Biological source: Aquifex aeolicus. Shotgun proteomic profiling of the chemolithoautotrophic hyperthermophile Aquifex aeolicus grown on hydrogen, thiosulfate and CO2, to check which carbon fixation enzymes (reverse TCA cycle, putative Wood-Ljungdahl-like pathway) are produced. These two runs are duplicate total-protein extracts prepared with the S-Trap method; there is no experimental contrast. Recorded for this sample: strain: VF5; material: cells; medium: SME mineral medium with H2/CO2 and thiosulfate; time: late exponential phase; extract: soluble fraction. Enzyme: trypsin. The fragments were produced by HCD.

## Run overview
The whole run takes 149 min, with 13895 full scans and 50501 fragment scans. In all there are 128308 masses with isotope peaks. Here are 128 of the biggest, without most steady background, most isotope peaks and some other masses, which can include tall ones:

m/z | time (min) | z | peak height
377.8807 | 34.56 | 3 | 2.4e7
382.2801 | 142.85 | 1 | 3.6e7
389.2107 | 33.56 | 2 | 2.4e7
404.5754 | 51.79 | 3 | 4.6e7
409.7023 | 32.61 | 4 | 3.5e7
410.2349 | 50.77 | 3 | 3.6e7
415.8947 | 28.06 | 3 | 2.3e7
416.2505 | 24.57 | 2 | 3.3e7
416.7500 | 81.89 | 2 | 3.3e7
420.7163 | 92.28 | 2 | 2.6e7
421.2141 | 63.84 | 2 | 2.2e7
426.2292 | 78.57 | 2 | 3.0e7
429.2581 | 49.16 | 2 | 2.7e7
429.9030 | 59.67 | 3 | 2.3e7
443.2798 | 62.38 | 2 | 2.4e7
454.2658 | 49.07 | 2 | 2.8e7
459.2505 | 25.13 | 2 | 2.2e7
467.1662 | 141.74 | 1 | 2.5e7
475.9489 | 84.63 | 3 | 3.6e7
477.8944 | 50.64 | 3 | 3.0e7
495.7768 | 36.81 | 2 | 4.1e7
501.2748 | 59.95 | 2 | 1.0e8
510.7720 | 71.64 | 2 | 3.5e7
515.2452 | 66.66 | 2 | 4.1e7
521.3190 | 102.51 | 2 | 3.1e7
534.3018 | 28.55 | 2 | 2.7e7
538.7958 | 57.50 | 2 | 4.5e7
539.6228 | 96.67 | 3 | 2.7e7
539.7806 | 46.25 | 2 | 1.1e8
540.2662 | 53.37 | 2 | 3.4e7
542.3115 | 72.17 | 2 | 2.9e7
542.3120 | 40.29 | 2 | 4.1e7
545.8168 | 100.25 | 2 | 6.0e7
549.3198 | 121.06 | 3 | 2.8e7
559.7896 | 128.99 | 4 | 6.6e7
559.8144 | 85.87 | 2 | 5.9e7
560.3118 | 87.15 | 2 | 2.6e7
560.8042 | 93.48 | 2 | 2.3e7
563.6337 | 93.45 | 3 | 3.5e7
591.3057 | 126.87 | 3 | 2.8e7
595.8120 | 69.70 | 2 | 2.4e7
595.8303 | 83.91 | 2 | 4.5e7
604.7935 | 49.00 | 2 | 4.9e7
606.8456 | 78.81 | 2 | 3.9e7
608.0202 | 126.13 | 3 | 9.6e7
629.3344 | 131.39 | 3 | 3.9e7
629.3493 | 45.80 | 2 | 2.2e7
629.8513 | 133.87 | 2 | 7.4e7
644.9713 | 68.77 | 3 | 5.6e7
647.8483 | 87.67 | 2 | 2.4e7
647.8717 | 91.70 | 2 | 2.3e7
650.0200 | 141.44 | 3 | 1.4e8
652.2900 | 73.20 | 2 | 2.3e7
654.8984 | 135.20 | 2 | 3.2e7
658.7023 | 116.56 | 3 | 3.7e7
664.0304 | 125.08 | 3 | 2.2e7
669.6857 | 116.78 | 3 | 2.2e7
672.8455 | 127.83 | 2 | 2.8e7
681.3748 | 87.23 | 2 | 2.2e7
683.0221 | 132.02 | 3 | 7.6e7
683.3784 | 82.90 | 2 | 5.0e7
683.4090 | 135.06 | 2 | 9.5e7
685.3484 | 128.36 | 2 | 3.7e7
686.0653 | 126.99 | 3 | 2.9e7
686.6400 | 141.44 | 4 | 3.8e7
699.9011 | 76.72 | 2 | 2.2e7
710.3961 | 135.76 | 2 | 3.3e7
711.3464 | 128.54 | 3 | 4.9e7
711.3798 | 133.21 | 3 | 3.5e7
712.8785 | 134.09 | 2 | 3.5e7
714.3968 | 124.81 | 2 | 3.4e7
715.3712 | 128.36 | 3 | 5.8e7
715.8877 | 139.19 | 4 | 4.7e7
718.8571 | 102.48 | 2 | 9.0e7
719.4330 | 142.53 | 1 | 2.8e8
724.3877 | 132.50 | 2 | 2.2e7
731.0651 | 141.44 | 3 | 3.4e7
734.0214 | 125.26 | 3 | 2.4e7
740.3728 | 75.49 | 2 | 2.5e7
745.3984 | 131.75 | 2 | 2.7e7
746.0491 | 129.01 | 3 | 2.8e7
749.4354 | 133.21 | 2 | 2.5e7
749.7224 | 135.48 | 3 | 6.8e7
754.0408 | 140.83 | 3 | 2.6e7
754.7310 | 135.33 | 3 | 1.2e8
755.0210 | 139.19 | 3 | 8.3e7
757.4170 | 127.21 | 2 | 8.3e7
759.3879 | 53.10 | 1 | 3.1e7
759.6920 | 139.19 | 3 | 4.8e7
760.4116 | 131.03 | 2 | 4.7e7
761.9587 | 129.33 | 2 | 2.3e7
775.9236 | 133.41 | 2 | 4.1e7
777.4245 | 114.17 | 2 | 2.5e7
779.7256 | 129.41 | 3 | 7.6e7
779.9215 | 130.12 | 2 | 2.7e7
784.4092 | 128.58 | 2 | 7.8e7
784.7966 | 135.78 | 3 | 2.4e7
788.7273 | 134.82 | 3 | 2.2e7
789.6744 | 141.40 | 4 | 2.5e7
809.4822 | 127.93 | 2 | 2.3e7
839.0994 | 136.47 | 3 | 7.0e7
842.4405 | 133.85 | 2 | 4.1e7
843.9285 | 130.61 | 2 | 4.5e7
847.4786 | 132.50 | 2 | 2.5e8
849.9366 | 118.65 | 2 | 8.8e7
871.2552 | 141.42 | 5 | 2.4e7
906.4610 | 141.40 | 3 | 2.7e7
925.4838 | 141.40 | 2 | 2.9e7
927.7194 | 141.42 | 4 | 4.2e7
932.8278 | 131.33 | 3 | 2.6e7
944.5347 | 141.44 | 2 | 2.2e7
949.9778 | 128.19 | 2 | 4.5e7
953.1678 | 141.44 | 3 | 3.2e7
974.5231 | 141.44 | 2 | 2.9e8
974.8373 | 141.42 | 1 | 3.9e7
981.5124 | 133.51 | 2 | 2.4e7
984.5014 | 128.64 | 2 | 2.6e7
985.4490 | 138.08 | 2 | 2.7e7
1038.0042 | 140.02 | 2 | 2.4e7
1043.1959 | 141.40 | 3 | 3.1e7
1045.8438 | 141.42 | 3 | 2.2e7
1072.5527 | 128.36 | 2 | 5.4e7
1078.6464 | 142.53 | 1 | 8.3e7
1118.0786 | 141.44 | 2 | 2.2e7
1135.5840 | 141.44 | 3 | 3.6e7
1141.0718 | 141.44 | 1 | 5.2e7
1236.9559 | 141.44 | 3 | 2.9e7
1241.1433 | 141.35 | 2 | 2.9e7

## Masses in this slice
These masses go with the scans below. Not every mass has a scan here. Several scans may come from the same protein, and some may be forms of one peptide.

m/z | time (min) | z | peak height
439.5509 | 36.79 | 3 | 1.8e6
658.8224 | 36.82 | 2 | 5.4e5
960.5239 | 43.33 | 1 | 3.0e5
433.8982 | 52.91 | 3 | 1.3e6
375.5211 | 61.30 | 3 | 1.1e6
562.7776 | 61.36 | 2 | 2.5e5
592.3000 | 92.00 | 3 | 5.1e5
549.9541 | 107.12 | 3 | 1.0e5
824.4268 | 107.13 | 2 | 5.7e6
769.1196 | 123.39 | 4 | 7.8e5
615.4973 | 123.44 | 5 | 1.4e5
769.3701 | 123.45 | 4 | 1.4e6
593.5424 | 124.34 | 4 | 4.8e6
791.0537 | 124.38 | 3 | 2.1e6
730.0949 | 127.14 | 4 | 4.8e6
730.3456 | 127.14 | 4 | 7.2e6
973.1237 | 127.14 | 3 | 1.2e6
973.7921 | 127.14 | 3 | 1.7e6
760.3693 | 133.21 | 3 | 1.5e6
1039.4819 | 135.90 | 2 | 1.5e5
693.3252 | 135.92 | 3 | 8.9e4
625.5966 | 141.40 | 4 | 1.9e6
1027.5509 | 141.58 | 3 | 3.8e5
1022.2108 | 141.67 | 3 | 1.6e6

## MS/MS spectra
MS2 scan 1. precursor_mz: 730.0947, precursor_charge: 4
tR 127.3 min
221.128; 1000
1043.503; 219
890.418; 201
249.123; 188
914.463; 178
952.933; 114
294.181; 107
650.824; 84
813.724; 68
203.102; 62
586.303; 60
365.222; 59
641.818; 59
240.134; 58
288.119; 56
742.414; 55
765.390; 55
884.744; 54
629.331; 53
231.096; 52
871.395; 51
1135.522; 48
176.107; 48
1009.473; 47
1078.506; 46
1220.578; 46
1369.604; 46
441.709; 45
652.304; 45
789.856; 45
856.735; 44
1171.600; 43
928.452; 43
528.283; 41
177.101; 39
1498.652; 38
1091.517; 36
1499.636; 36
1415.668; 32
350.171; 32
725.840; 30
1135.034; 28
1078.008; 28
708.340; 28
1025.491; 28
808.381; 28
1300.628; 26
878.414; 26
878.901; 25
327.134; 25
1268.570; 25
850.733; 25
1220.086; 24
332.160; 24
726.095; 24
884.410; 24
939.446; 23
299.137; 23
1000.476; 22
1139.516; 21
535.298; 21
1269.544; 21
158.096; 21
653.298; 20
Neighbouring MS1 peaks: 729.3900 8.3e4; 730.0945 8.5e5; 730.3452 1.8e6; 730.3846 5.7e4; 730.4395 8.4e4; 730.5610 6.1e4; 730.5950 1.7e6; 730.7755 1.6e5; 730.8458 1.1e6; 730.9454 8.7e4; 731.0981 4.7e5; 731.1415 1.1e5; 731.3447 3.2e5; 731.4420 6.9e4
Matched peaks: 294.181 = y2 +FK | 365.222 = y3 +A | 528.283 = y4 +Y | 629.331 = y5 +T | 742.414 = y6 +I | 914.463 = y8 +GD | 1043.503 = y9 +E | 1171.600 = y10 +K | 586.303 = y10++ | 1300.628 = y11 +E | 650.824 = y11++ | 1415.668 = y12 +D | 708.340 = y12++ | 871.395 = y14++ +YY | 952.933 = y15++ +Y | 1009.473 = y16++ +I | 1078.008 = y17++ +H | 1135.034 = y18++ +N | 1220.086 = y20++ +GL | 813.724 = y20+++ | 856.735 = y21+++ +E | 890.418 = y22+++ +T | 939.446 = y23+++ +F | 249.123 = b2 +TF | 350.171 = b3 +T | 1025.491 = y9-H2O | 641.818 = y11-H2O++ | 1000.476 = y16-H2O++ | 332.160 = b3-H2O | 441.709 = b8-H2O++ | 1268.570 = b21-NH3++ | 221.128 = a2 | 725.840 = precursor-NH3++++ | 203.102 = int TE-CO | 231.096 = int TE | 288.119 = int TEG | 299.137 = int YY-CO | 327.134 = int YY | 726.095 = precursor-NH3++++ 13C | 1078.506 = y17++ 13C | 1220.578 = y20++ 13C
Interpretation: TFTEGLNHIYYYDEKEGDITYAFK (0.99)

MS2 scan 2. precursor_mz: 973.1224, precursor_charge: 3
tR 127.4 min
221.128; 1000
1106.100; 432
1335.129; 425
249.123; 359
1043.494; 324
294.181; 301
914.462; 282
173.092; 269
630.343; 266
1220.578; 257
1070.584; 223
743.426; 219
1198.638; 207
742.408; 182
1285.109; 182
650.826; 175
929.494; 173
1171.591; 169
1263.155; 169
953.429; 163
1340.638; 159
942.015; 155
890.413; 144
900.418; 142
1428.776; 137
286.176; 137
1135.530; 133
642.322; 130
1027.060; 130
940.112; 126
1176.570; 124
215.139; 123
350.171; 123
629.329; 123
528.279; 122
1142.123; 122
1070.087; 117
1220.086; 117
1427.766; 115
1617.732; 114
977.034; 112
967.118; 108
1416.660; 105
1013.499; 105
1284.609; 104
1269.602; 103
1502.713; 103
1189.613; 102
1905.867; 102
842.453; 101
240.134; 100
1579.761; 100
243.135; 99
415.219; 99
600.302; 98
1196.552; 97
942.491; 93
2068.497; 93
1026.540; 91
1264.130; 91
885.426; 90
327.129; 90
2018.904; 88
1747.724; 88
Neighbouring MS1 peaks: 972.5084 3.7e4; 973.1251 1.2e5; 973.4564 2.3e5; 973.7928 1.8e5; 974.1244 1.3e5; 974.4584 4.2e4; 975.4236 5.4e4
Same neutral mass as scan 1, in a different charge state and at about the same time. Shared peaks include that scan's y5, y6, y8, y9, y10, y11++, y20++ and y22+++.
Matched peaks: 294.181 = y2 +FK | 528.279 = y4 +YA | 629.329 = y5 +T | 742.408 = y6 +I | 914.462 = y8 +GD | 1043.494 = y9 +E | 1171.591 = y10 +K | 650.826 = y11++ +E | 1220.086 = y20++ | 1284.609 = y21++ +E | 1335.129 = y22++ +T | 890.413 = y22+++ | 249.123 = b2 +TF | 350.171 = b3 +T | 900.418 = b8 | 1013.499 = b9 +I | 1176.570 = b10 +Y | 1502.713 = b12 +YY | 1617.732 = b13 +D | 642.322 = y11-NH3++ | 221.128 = a2 | 967.118 = precursor-H2O+++ | 215.139 = int IT | 1220.578 = y20++ 13C | 1285.109 = y21++ 13C
Interpretation: TFTEGLNHIYYYDEKEGDITYAFK (0.99)

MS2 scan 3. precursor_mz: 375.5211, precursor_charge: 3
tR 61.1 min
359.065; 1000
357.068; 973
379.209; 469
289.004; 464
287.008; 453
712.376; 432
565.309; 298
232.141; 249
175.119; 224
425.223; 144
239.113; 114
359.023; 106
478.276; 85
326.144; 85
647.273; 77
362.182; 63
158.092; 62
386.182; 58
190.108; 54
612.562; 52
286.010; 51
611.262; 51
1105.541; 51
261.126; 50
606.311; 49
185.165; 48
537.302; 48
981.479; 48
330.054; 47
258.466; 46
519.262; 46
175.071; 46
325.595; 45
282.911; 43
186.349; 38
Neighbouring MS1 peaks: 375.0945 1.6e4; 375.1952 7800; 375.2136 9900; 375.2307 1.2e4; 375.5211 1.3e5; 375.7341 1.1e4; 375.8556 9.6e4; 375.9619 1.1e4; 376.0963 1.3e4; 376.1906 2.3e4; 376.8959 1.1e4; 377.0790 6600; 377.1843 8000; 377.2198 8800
Matched peaks: 175.119 = y1 +R | 232.141 = y2 +G | 379.209 = y3 +F | 190.108 = y3++ | 478.276 = y4 +V | 565.309 = y5 +S | 712.376 = y6 +F | 425.223 = y7++ +H | 519.262 = y9++ +ST | 175.071 = b2 +SS | 647.273 = b6 | 158.092 = y1-NH3 | 362.182 = y3-NH3 | 326.144 = int STH | 386.182 = int THF
Interpretation: SSTHFSVFGR (0.99)

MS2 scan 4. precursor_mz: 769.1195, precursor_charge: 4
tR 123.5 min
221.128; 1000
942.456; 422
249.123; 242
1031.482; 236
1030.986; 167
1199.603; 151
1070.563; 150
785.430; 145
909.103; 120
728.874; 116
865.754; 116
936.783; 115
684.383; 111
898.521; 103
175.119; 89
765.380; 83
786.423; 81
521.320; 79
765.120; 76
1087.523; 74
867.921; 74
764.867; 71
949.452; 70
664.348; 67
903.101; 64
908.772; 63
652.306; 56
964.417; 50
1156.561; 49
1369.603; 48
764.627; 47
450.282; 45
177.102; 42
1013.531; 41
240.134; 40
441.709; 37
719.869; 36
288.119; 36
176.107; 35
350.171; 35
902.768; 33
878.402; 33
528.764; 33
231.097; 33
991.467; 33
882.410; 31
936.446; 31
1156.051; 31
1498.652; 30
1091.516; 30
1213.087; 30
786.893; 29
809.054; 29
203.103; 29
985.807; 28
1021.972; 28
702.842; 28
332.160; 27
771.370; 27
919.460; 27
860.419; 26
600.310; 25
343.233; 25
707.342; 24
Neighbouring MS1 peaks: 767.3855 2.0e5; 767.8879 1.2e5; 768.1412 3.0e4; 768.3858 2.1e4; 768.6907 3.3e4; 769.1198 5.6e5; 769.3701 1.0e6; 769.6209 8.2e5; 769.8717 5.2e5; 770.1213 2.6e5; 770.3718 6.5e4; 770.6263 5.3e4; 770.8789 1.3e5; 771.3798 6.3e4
Compared with scan 1, this peptide measures about 156.10 Da heavier. Recurring here: that scan's b2 and b3. Moved by the same mass: that scan's y2 to 450.282 (y3 here), y3 to 521.320 (y4 here), y4 to 684.383 (y5 here), y5 to 785.430 (y6 here), y6 to 898.521 (y7 here).
Matched peaks: 175.119 = y1 +R | 450.282 = y3 +FK | 521.320 = y4 +A | 684.383 = y5 +Y | 785.430 = y6 +T | 898.521 = y7 +I | 1070.563 = y9 +GD | 1199.603 = y10 +E | 600.310 = y10++ | 664.348 = y11++ +K | 728.874 = y12++ +E | 867.921 = y14++ +YD | 949.452 = y15++ +Y | 1087.523 = y17++ +IY | 1156.051 = y18++ +H | 1213.087 = y19++ +N | 809.054 = y19+++ | 865.754 = y21+++ +GL | 908.772 = y22+++ +E | 942.456 = y23+++ +T | 991.467 = y24+++ +F | 249.123 = b2 +TF | 350.171 = b3 +T | 719.869 = y12-H2O++ | 332.160 = b3-H2O | 882.410 = b8-H2O | 441.709 = b8-H2O++ | 221.128 = a2 | 764.867 = precursor-NH3++++ | 203.103 = int TE-CO | 231.097 = int TE | 288.119 = int TEG | 765.120 = precursor-NH3++++ 13C | 909.103 = y22+++ 13C | 1156.561 = y18++ 13C
Interpretation: TFTEGLNHIYYYDEKEGDITYAFKR (0.99)

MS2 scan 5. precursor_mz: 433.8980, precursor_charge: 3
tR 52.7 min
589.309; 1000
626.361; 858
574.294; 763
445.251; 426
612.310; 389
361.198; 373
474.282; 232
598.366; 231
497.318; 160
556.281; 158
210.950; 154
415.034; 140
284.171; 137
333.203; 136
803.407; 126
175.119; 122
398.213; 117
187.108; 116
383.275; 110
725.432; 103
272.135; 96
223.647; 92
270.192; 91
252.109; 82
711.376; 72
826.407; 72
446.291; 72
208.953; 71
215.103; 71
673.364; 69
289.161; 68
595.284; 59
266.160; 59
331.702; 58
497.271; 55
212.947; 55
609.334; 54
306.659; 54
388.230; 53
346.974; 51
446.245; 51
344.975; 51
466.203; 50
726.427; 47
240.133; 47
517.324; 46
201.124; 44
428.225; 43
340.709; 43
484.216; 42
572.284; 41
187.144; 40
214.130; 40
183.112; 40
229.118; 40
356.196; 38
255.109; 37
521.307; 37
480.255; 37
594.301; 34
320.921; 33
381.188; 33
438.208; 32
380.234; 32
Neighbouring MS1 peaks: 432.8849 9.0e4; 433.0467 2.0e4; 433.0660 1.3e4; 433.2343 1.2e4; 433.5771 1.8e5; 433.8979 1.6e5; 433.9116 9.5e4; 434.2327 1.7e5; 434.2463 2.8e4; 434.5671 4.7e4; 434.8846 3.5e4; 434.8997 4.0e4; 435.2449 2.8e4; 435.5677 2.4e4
Matched peaks: 284.171 = y2 +HK | 398.213 = y3 +N | 612.310 = y5 +DV | 306.659 = y5++ | 711.376 = y6 +V | 356.196 = y6++ | 826.407 = y7 +D | 214.130 = b2 +RG | 361.198 = b3 +F | 474.282 = b4 +I | 589.309 = b5 +D | 803.407 = b7 +VD | 266.160 = y2-H2O | 381.188 = y3-NH3 | 480.255 = y4-NH3 | 594.301 = y5-H2O | 595.284 = y5-NH3 | 333.203 = a3 | 446.291 = a4 | 428.225 = precursor-NH3+++ | 466.203 = int DVNH
Interpretation: RGFIDVDVNHK (0.99)
Further peaks fit a co-eluting peptide: RIINEVEGVNR (3+, m/z 433.58): 175.119 = y1 | 270.192 = b2 | 289.161 = y2 | 383.275 = b3 | 388.230 = y3 | 445.251 = y4 | 497.318 = b4 | 574.294 = y5 | 626.361 = b5 | 673.364 = y6 | 725.432 = b6

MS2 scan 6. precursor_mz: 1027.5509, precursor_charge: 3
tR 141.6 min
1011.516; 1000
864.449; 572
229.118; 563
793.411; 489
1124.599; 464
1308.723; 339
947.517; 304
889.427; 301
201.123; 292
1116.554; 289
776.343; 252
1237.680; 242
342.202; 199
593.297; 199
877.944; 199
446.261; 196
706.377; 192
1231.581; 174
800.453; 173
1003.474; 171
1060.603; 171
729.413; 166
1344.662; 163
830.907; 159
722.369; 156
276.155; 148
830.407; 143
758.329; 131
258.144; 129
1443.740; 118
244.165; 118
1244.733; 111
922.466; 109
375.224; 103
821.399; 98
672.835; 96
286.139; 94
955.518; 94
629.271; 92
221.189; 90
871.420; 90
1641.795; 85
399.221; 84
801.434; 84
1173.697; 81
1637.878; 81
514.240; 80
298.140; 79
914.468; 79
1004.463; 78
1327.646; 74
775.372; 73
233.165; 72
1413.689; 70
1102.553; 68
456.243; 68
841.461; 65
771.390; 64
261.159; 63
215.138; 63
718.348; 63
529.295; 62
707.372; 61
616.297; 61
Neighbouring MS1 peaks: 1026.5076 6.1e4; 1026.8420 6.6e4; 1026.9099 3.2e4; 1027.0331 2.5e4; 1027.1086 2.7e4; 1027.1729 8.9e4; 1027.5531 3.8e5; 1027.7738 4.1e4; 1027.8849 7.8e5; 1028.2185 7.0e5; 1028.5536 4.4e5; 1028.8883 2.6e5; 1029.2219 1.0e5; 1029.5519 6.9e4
Matched peaks: 276.155 = y2 +EK | 375.224 = y3 +V | 446.261 = y4 +A | 593.297 = y5 +M(ox) | 706.377 = y6 +L | 793.411 = y7 +S | 864.449 = y8 +A | 1011.516 = y9 +F | 1124.599 = y10 +I | 1237.680 = y11 +L | 1308.723 = y12 +A | 1637.878 = y15 +DTI | 229.118 = b2 +DL | 342.202 = b3 +L | 399.221 = b4 +G | 629.271 = b6 +DD | 776.343 = b7 +F | 889.427 = b8 +I | 1003.474 = b9 +N | 1116.554 = b10 +I | 1231.581 = b11 +D | 1344.662 = b12 +L | 1443.740 = b13 +V | 258.144 = y2-H2O | 529.295 = y5-CH4SO | 729.413 = y7-CH4SO | 800.453 = y8-CH4SO | 947.517 = y9-CH4SO | 1060.603 = y10-CH4SO | 758.329 = b7-H2O | 871.420 = b8-H2O | 1327.646 = b12-NH3 | 1641.795 = b15-H2O | 201.123 = a2 | 215.138 = int TI | 233.165 = int FI-CO | 261.159 = int FI | 286.139 = int LGD | 456.243 = int INID
Interpretation: DLLGDDFINIDLVDTIALIFASLM(ox)AVEK (0.90)

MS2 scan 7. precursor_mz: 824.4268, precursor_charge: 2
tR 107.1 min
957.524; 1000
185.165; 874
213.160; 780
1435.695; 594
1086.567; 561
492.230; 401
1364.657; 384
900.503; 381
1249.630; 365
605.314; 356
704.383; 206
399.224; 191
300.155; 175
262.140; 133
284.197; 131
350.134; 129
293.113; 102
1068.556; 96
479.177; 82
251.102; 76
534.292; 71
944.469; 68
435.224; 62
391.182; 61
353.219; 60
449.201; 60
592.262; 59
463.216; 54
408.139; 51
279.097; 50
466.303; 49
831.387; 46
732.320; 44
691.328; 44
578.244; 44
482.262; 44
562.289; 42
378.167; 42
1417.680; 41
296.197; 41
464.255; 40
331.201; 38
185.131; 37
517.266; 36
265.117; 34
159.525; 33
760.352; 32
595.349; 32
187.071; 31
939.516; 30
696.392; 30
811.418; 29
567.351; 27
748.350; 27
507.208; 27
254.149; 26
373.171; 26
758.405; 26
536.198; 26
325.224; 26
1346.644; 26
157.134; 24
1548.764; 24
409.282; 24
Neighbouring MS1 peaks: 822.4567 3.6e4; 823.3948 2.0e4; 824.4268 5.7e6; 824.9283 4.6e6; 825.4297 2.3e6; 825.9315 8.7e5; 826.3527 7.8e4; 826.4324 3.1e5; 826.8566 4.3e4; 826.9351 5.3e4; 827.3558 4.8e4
Matched peaks: 262.140 = y2 +DK | 391.182 = y3 +E | 492.230 = y4 +T | 605.314 = y5 +I | 704.383 = y6 +V | 900.503 = y8 +PV | 957.524 = y9 +G | 1086.567 = y10 +E | 1249.630 = y11 +Y | 1364.657 = y12 +D | 1435.695 = y13 +A | 1548.764 = y14 +L | 213.160 = b2 +VL | 284.197 = b3 +A | 399.224 = b4 +D | 562.289 = b5 +Y | 691.328 = b6 +E | 748.350 = b7 +G | 944.469 = b9 +PV | 373.171 = y3-H2O | 939.516 = y9-H2O | 1068.556 = y10-H2O | 1346.644 = y12-H2O | 1417.680 = y13-H2O | 185.165 = a2 | 534.292 = a5 | 187.071 = int AD | 251.102 = int DY-CO | 254.149 = int GPV | 265.117 = int YE-CO | 279.097 = int DY | 293.113 = int YE | 296.197 = int PVV | 300.155 = int LAD | 350.134 = int ADY | 353.219 = int GPVV | 408.139 = int DYE | 409.282 = int PVVI | 463.216 = int LADY | 479.177 = int ADYE
Interpretation: VLADYEGPVVITEDK (0.99)

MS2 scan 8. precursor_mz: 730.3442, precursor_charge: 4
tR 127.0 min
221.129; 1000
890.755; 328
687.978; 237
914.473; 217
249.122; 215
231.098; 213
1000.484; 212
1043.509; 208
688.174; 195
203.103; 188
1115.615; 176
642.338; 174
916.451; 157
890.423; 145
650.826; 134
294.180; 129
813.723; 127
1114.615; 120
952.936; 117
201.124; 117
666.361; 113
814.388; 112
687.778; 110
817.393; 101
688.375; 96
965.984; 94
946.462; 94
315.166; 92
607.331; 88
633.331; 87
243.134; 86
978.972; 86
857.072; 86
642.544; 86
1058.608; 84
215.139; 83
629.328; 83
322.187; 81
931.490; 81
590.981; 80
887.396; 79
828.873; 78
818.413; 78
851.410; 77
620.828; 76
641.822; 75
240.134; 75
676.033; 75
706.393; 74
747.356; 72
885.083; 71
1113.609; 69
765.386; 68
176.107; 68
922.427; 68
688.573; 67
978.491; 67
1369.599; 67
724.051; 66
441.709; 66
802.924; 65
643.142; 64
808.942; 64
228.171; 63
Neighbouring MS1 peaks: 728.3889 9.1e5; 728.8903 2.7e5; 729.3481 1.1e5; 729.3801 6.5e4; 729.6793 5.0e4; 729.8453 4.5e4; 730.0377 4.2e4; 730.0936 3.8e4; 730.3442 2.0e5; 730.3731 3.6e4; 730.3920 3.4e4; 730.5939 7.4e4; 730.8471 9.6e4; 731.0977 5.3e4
Matched peaks: 294.180 = y2 +FK | 629.328 = y5 +TYA | 315.166 = y5++ | 914.473 = y8 +GDI | 1043.509 = y9 +E | 650.826 = y11++ +EK | 952.936 = y15++ | 813.723 = y20+++ | 890.423 = y22+++ +TE | 249.122 = b2 +TF | 641.822 = y11-H2O++ | 1000.484 = y16-H2O++ | 441.709 = b8-H2O++ | 221.129 = a2 | 890.755 = y22+++ 13C
Interpretation: TFTEGLNHIYYYDEKEGDITYAFK isolated at M+1 (0.85)

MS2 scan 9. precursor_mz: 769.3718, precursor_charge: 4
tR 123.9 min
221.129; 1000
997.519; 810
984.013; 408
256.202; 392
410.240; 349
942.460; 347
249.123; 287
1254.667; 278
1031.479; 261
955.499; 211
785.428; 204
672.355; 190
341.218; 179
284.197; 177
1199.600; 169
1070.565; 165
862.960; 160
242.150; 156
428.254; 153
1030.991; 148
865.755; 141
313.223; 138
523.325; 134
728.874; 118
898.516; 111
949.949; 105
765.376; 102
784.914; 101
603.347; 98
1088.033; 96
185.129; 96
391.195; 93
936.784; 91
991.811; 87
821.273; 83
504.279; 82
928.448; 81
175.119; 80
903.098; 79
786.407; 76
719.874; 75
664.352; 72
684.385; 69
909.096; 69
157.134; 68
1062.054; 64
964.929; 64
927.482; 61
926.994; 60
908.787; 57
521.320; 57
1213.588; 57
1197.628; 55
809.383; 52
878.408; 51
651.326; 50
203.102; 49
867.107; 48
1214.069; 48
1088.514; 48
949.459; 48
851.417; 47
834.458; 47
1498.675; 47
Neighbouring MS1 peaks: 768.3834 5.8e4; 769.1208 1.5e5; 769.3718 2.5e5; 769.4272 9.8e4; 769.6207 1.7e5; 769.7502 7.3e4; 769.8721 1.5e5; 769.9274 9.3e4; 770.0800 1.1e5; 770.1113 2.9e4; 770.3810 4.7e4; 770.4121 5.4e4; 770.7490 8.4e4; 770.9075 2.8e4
Matched peaks: 175.119 = y1 +R | 521.320 = y4 +AFK | 684.385 = y5 +Y | 785.428 = y6 +T | 898.516 = y7 +I | 1070.565 = y9 +GD | 1199.600 = y10 +E | 664.352 = y11++ +K | 728.874 = y12++ +E | 949.459 = y15++ +YYD | 1030.991 = y16++ +Y | 865.755 = y21+++ | 908.787 = y22+++ +E | 942.460 = y23+++ +T | 249.123 = b2 +TF | 719.874 = y12-H2O++ | 221.129 = a2
Interpretation: TFTEGLNHIYYYDEKEGDITYAFKR isolated at M+1 (0.98)

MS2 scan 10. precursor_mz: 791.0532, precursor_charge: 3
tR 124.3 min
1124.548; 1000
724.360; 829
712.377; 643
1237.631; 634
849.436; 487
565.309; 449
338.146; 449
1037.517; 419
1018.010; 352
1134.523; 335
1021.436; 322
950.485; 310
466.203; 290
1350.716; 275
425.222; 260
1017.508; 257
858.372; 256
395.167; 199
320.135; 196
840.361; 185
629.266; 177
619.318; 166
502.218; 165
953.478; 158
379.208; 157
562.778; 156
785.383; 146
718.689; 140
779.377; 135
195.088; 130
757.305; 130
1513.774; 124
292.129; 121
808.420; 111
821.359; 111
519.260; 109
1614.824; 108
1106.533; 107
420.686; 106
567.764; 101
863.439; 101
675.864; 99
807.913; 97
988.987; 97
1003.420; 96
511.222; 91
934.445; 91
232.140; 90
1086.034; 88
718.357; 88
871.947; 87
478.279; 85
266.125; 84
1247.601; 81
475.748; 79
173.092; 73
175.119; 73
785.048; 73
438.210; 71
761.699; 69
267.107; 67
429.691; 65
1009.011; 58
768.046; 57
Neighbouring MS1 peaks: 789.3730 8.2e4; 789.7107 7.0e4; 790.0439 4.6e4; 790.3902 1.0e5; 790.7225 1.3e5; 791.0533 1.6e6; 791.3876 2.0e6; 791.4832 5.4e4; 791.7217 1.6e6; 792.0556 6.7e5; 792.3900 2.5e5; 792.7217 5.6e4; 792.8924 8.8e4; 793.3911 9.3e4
Relative to scan 3, this peptide measures about 1246.60 Da heavier. The peaks in common include scan 3's y1, y2, y3, y4, y5, y6, y7++ and y9++.
Matched peaks: 175.119 = y1 +R | 232.140 = y2 +G | 379.208 = y3 +F | 478.279 = y4 +V | 565.309 = y5 +S | 712.377 = y6 +F | 849.436 = y7 +H | 425.222 = y7++ | 950.485 = y8 +T | 475.748 = y8++ | 1037.517 = y9 +S | 519.260 = y9++ | 1124.548 = y10 +S | 562.778 = y10++ | 1237.631 = y11 +L | 619.318 = y11++ | 1350.716 = y12 +L | 675.864 = y12++ | 1513.774 = y13 +Y | 1614.824 = y14 +T | 807.913 = y14++ | 871.947 = y15++ +Q | 953.478 = y16++ +Y | 988.987 = y17++ +A | 1017.508 = y18++ +G | 1086.034 = y19++ +H | 724.360 = y19+++ | 338.146 = b3 +AEH | 395.167 = b4 +G | 466.203 = b5 +A | 629.266 = b6 +Y | 858.372 = b8 +QT | 429.691 = b8++ | 1021.436 = b9 +Y | 511.222 = b9++ | 1134.523 = b10 +L | 567.764 = b10++ | 1247.601 = b11 +L | 1106.533 = y10-H2O | 863.439 = y15-NH3++ | 320.135 = b3-H2O | 840.361 = b8-H2O | 420.686 = b8-H2O++ | 1003.420 = b9-H2O | 502.218 = b9-H2O++ | 173.092 = a2 | 438.210 = a5 | 785.048 = precursor-H2O+++ | 785.383 = precursor-NH3+++ | 195.088 = int HG | 266.125 = int HGA | 267.107 = int EH | 292.129 = int YQ | 808.420 = y14++ 13C | 1018.010 = y18++ 13C
Interpretation: AEHGAYQTYLLSSTHFSVFGR (0.99)

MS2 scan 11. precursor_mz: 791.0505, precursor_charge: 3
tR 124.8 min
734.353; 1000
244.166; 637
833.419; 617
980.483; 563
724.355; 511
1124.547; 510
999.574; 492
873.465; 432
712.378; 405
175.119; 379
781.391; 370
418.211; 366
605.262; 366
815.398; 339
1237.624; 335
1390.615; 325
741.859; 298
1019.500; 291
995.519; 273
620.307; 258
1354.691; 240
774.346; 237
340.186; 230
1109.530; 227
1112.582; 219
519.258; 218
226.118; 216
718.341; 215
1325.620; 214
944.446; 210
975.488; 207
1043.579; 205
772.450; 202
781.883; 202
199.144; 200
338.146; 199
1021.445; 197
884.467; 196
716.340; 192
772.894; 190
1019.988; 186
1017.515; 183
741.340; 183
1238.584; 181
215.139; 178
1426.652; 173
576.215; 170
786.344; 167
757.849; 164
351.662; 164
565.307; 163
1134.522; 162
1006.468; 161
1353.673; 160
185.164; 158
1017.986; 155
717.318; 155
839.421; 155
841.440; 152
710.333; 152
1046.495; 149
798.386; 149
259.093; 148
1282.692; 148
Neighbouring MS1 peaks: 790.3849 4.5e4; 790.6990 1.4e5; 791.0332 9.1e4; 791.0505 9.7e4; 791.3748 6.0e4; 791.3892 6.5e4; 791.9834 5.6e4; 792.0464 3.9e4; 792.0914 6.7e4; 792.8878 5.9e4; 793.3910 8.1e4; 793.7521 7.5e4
Same precursor as scan 10 and at about the same time. The peaks in common include that scan's y1, y5, y6, y9++, y10, y11, y18++ and y19+++.
Matched peaks: 175.119 = y1 +R | 565.307 = y5 | 712.378 = y6 +F | 519.258 = y9++ +STH | 1124.547 = y10 +S | 1237.624 = y11 +L | 1017.515 = y18++ | 724.355 = y19+++ +H | 338.146 = b3 +AEH | 1021.445 = b9 | 1134.522 = b10 +L | 1019.500 = y9-H2O | 980.483 = y17-NH3++
Interpretation: AEHGAYQTYLLSSTHFSVFGR (0.90)

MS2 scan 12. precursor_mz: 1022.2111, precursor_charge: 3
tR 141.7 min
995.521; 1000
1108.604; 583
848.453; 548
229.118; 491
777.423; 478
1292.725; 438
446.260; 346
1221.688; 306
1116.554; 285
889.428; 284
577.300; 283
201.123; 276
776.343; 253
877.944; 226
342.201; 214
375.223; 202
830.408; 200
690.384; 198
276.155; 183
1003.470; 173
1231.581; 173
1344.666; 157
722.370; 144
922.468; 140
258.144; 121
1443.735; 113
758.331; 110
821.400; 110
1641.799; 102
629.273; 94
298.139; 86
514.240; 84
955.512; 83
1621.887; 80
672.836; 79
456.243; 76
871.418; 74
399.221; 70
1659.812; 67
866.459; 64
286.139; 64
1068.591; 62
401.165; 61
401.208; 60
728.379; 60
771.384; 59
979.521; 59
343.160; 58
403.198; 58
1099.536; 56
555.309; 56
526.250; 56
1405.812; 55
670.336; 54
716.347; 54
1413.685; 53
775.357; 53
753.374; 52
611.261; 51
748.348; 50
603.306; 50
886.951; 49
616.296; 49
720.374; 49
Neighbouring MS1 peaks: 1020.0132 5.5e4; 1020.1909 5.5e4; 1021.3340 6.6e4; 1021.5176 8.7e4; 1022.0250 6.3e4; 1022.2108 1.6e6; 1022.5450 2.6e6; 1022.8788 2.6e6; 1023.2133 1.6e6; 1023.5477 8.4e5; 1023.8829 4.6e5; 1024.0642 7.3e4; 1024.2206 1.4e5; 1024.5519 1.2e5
Compared with scan 6, this peptide measures about 16.02 Da lighter. The peaks in common include that scan's b9, b10, b11, b12, b13, y2, y3 and y4. Shifted by that mass: scan 6's y10 to 1108.604, y11 to 1221.688, y12 to 1292.725, y15 to 1621.887.
Matched peaks: 276.155 = y2 +EK | 375.223 = y3 +V | 446.260 = y4 +A | 577.300 = y5 +M | 690.384 = y6 +L | 777.423 = y7 +S | 848.453 = y8 +A | 995.521 = y9 +F | 1108.604 = y10 +I | 1221.688 = y11 +L | 1292.725 = y12 +A | 1405.812 = y13 +I | 1621.887 = y15 +DT | 229.118 = b2 +DL | 342.201 = b3 +L | 399.221 = b4 +G | 629.273 = b6 +DD | 776.343 = b7 +F | 889.428 = b8 +I | 1003.470 = b9 +N | 1116.554 = b10 +I | 1231.581 = b11 +D | 1344.666 = b12 +L | 1443.735 = b13 +V | 1659.812 = b15 +DT | 258.144 = y2-H2O | 611.261 = b6-H2O | 758.331 = b7-H2O | 871.418 = b8-H2O | 1099.536 = b10-NH3 | 1641.799 = b15-H2O | 201.123 = a2 | 748.348 = a7 | 286.139 = int LGD | 343.160 = int NID | 401.165 = int LGDD | 403.198 = int ASLM | 456.243 = int INID
Interpretation: DLLGDDFINIDLVDTIALIFASLMAVEK (0.99)

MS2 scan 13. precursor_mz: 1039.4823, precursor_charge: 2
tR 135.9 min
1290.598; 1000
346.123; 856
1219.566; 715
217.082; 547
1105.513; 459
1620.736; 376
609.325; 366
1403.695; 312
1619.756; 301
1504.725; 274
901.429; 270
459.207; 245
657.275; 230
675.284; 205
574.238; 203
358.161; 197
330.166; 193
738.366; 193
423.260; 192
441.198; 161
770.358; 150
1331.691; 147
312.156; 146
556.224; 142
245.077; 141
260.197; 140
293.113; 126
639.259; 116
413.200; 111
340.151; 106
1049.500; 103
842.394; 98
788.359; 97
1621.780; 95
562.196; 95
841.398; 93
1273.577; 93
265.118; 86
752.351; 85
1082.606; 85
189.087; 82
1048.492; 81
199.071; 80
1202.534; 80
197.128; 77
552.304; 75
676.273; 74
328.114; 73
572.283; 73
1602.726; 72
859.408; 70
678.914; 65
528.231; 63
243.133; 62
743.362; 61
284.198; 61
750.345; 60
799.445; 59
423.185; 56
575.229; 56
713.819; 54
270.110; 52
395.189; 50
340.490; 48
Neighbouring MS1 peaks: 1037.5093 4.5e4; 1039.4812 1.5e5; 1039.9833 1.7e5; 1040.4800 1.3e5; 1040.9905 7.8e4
Matched peaks: 260.197 = y2 +IK | 423.260 = y3 +Y | 552.304 = y4 +E | 609.325 = y5 +G | 738.366 = y6 +E | 901.429 = y7 +Y | 1048.492 = y8 +F | 1105.513 = y9 +G | 1219.566 = y10 +N | 1290.598 = y11 +A | 1403.695 = y12 +L | 1504.725 = y13 +T | 1619.756 = y14 +D | 217.082 = b2 +TD | 346.123 = b3 +E | 459.207 = b4 +L | 574.238 = b5 +D | 675.284 = b6 +T | 788.359 = b7 +L | 859.408 = b8 +A | 1202.534 = y10-NH3 | 1273.577 = y11-NH3 | 1602.726 = y14-NH3 | 199.071 = b2-H2O | 328.114 = b3-H2O | 441.198 = b4-H2O | 556.224 = b5-H2O | 657.275 = b6-H2O | 770.358 = b7-H2O | 841.398 = b8-H2O | 189.087 = a2 | 243.133 = int EL | 245.077 = int DE | 265.118 = int YE-CO | 293.113 = int YE | 312.156 = int LDT-H2O | 330.166 = int LDT | 340.151 = int DEL-H2O | 358.161 = int DEL | 842.394 = b8-H2O 13C | 1049.500 = y8 13C
Interpretation: TDELDTLANGFYEGEYIK (0.99)

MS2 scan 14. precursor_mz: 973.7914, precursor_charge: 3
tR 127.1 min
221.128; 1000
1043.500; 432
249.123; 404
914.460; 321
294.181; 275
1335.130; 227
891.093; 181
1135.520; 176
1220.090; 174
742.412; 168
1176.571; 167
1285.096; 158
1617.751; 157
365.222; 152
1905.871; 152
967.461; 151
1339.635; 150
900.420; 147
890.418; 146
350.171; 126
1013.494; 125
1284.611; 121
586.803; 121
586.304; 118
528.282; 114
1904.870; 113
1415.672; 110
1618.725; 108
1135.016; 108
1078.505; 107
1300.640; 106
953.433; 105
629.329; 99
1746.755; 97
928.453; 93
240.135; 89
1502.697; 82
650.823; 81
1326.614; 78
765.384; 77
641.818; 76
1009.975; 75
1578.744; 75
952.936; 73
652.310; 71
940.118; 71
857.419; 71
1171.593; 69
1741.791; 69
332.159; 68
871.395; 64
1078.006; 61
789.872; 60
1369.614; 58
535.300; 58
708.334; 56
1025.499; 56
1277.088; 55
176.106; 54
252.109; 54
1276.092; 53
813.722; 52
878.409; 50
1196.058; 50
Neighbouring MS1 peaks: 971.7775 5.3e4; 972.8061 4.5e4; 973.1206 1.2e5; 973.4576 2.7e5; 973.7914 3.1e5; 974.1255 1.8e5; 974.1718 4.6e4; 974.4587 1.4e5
Matched peaks: 294.181 = y2 +FK | 365.222 = y3 +A | 528.282 = y4 +Y | 629.329 = y5 +T | 742.412 = y6 +I | 914.460 = y8 +GD | 1043.500 = y9 +E | 1171.593 = y10 +K | 586.304 = y10++ | 1300.640 = y11 +E | 650.823 = y11++ | 1415.672 = y12 +D | 708.334 = y12++ | 1578.744 = y13 +Y | 789.872 = y13++ | 1741.791 = y14 +Y | 871.395 = y14++ | 1904.870 = y15 +Y | 952.936 = y15++ | 1078.006 = y17++ +HI | 1135.016 = y18++ +N | 1220.090 = y20++ +GL | 1284.611 = y21++ +E | 1335.130 = y22++ +T | 890.418 = y22+++ | 249.123 = b2 +TF | 350.171 = b3 +T | 900.420 = b8 | 1013.494 = b9 +I | 1176.571 = b10 +Y | 1339.635 = b11 +Y | 1502.697 = b12 +Y | 1746.755 = b14 +DE | 1277.088 = b21++ | 1025.499 = y9-H2O | 641.818 = y11-H2O++ | 1276.092 = y21-NH3++ | 1326.614 = y22-NH3++ | 332.159 = b3-H2O | 221.128 = a2 | 967.461 = precursor-NH3+++ | 252.109 = int NH | 586.803 = y10++ 13C | 953.433 = y15++ 13C | 1078.505 = y17++ 13C | 1135.520 = y18++ 13C | 1905.871 = y15 13C
Interpretation: TFTEGLNHIYYYDEKEGDITYAFK isolated at M+2 (0.99)

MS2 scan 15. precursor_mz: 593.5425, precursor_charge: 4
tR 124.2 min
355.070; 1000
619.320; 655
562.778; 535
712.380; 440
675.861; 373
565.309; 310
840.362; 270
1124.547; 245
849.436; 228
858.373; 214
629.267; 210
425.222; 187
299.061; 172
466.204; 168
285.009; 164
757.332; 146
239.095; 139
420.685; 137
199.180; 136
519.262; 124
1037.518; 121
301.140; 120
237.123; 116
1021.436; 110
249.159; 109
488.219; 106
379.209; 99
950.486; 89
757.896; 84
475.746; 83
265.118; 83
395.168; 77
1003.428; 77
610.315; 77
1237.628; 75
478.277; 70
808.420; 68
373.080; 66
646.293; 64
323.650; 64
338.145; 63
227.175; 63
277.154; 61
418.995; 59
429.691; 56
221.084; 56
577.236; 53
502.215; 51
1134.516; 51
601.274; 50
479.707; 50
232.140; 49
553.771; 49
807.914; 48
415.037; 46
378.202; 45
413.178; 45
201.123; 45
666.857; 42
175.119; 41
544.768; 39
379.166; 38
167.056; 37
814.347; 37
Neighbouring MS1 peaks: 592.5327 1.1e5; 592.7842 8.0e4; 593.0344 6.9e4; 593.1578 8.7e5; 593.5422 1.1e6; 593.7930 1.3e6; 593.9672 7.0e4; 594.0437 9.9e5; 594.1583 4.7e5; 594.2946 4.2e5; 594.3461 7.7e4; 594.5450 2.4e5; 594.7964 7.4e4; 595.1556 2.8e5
The same neutral mass as scan 10, in a different charge state and at about the same time. Shared peaks include that scan's y9, y9++, y10, y10++, y11, y11++, y12++ and y14++.
Matched peaks: 175.119 = y1 +R | 232.140 = y2 +G | 379.209 = y3 +F | 478.277 = y4 +V | 565.309 = y5 +S | 712.380 = y6 +F | 849.436 = y7 +H | 425.222 = y7++ | 950.486 = y8 +T | 475.746 = y8++ | 1037.518 = y9 +S | 519.262 = y9++ | 1124.547 = y10 +S | 562.778 = y10++ | 1237.628 = y11 +L | 619.320 = y11++ | 675.861 = y12++ +L | 807.914 = y14++ +TY | 338.145 = b3 +AEH | 395.168 = b4 +G | 466.204 = b5 +A | 629.267 = b6 +Y | 757.332 = b7 +Q | 379.166 = b7++ | 858.373 = b8 +T | 429.691 = b8++ | 1021.436 = b9 +Y | 1134.516 = b10 +L | 553.771 = y10-H2O++ | 610.315 = y11-H2O++ | 666.857 = y12-H2O++ | 840.362 = b8-H2O | 420.685 = b8-H2O++ | 1003.428 = b9-H2O | 502.215 = b9-H2O++ | 601.274 = a6 | 199.180 = int LL-CO | 201.123 = int LS | 227.175 = int LL | 237.123 = int TY-CO | 249.159 = int YL-CO | 265.118 = int TY | 277.154 = int YL | 378.202 = int TYL | 413.178 = int SSTH | 808.420 = y14++ 13C
Interpretation: AEHGAYQTYLLSSTHFSVFGR (0.99)

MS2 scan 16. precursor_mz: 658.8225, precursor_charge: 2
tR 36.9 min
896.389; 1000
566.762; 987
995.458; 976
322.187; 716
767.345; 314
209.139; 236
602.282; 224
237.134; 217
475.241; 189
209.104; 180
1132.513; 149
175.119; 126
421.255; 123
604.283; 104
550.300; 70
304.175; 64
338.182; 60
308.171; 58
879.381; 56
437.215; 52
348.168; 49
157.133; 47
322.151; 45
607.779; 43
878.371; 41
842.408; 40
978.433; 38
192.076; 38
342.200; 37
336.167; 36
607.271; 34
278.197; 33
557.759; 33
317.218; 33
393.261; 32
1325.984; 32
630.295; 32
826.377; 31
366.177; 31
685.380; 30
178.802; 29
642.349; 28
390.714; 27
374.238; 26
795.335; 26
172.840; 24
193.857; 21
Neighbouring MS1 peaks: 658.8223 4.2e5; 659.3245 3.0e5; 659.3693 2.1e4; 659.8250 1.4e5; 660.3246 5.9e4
Matched peaks: 175.119 = y1 +R | 338.182 = y2 +Y | 475.241 = y3 +H | 604.283 = y4 +E | 767.345 = y5 +Y | 896.389 = y6 +E | 995.458 = y7 +V | 1132.513 = y8 +H | 566.762 = y8++ | 602.282 = y9++ +A | 322.187 = b3 +IAH | 421.255 = b4 +V | 550.300 = b5 +E | 842.408 = b7 +YE | 878.371 = y6-H2O | 978.433 = y7-NH3 | 557.759 = y8-H2O++ | 304.175 = b3-H2O | 157.133 = a2 | 393.261 = a4 | 209.104 = int AH | 209.139 = int HV-CO | 237.134 = int HV | 308.171 = int AHV | 348.168 = int HVE-H2O | 366.177 = int HVE | 437.215 = int AHVE
Interpretation: IAHVEYEHYR (0.99)

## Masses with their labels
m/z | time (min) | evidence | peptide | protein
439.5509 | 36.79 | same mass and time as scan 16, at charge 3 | IAHVEYEHYR | aq_545
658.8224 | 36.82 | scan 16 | IAHVEYEHYR | aq_545
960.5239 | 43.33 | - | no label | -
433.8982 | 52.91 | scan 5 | RGFIDVDVNHK | aq_545
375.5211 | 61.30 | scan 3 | SSTHFSVFGR | aq_545
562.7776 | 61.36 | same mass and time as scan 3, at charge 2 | SSTHFSVFGR | aq_545
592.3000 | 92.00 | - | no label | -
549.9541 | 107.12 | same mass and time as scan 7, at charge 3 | VLADYEGPVVITEDK | aq_545
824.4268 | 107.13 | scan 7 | VLADYEGPVVITEDK | aq_545
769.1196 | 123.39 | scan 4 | TFTEGLNHIYYYDEKEGDITYAFKR | aq_545
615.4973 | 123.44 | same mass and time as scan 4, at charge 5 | TFTEGLNHIYYYDEKEGDITYAFKR | aq_545
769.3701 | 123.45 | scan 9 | TFTEGLNHIYYYDEKEGDITYAFKR isolated at M+1 | aq_545
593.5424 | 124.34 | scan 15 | AEHGAYQTYLLSSTHFSVFGR | aq_545
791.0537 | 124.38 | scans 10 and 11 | AEHGAYQTYLLSSTHFSVFGR | aq_545
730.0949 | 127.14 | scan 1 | TFTEGLNHIYYYDEKEGDITYAFK | aq_545
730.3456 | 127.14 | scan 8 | TFTEGLNHIYYYDEKEGDITYAFK isolated at M+1 | aq_545
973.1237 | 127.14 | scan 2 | TFTEGLNHIYYYDEKEGDITYAFK | aq_545
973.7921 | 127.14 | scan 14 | TFTEGLNHIYYYDEKEGDITYAFK isolated at M+2 | aq_545
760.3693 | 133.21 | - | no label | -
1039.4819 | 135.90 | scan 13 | TDELDTLANGFYEGEYIK | aq_545
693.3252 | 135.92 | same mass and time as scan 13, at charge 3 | TDELDTLANGFYEGEYIK | aq_545
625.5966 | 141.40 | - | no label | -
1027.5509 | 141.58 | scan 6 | DLLGDDFINIDLVDTIALIFASLM(ox)AVEK | aq_545
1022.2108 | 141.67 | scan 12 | DLLGDDFINIDLVDTIALIFASLMAVEK | aq_545

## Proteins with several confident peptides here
- Scans 1, 2, 3, 4, 5, 6, 7, 8, 9, 10, 11, 12, 13, 14, 15 and 16: 9 peptides of Uncharacterized protein aq_545 (aq_545, O66822). These scans cover residues 165-179, 184-222, 227-289 and 300-310 of its 399 residues.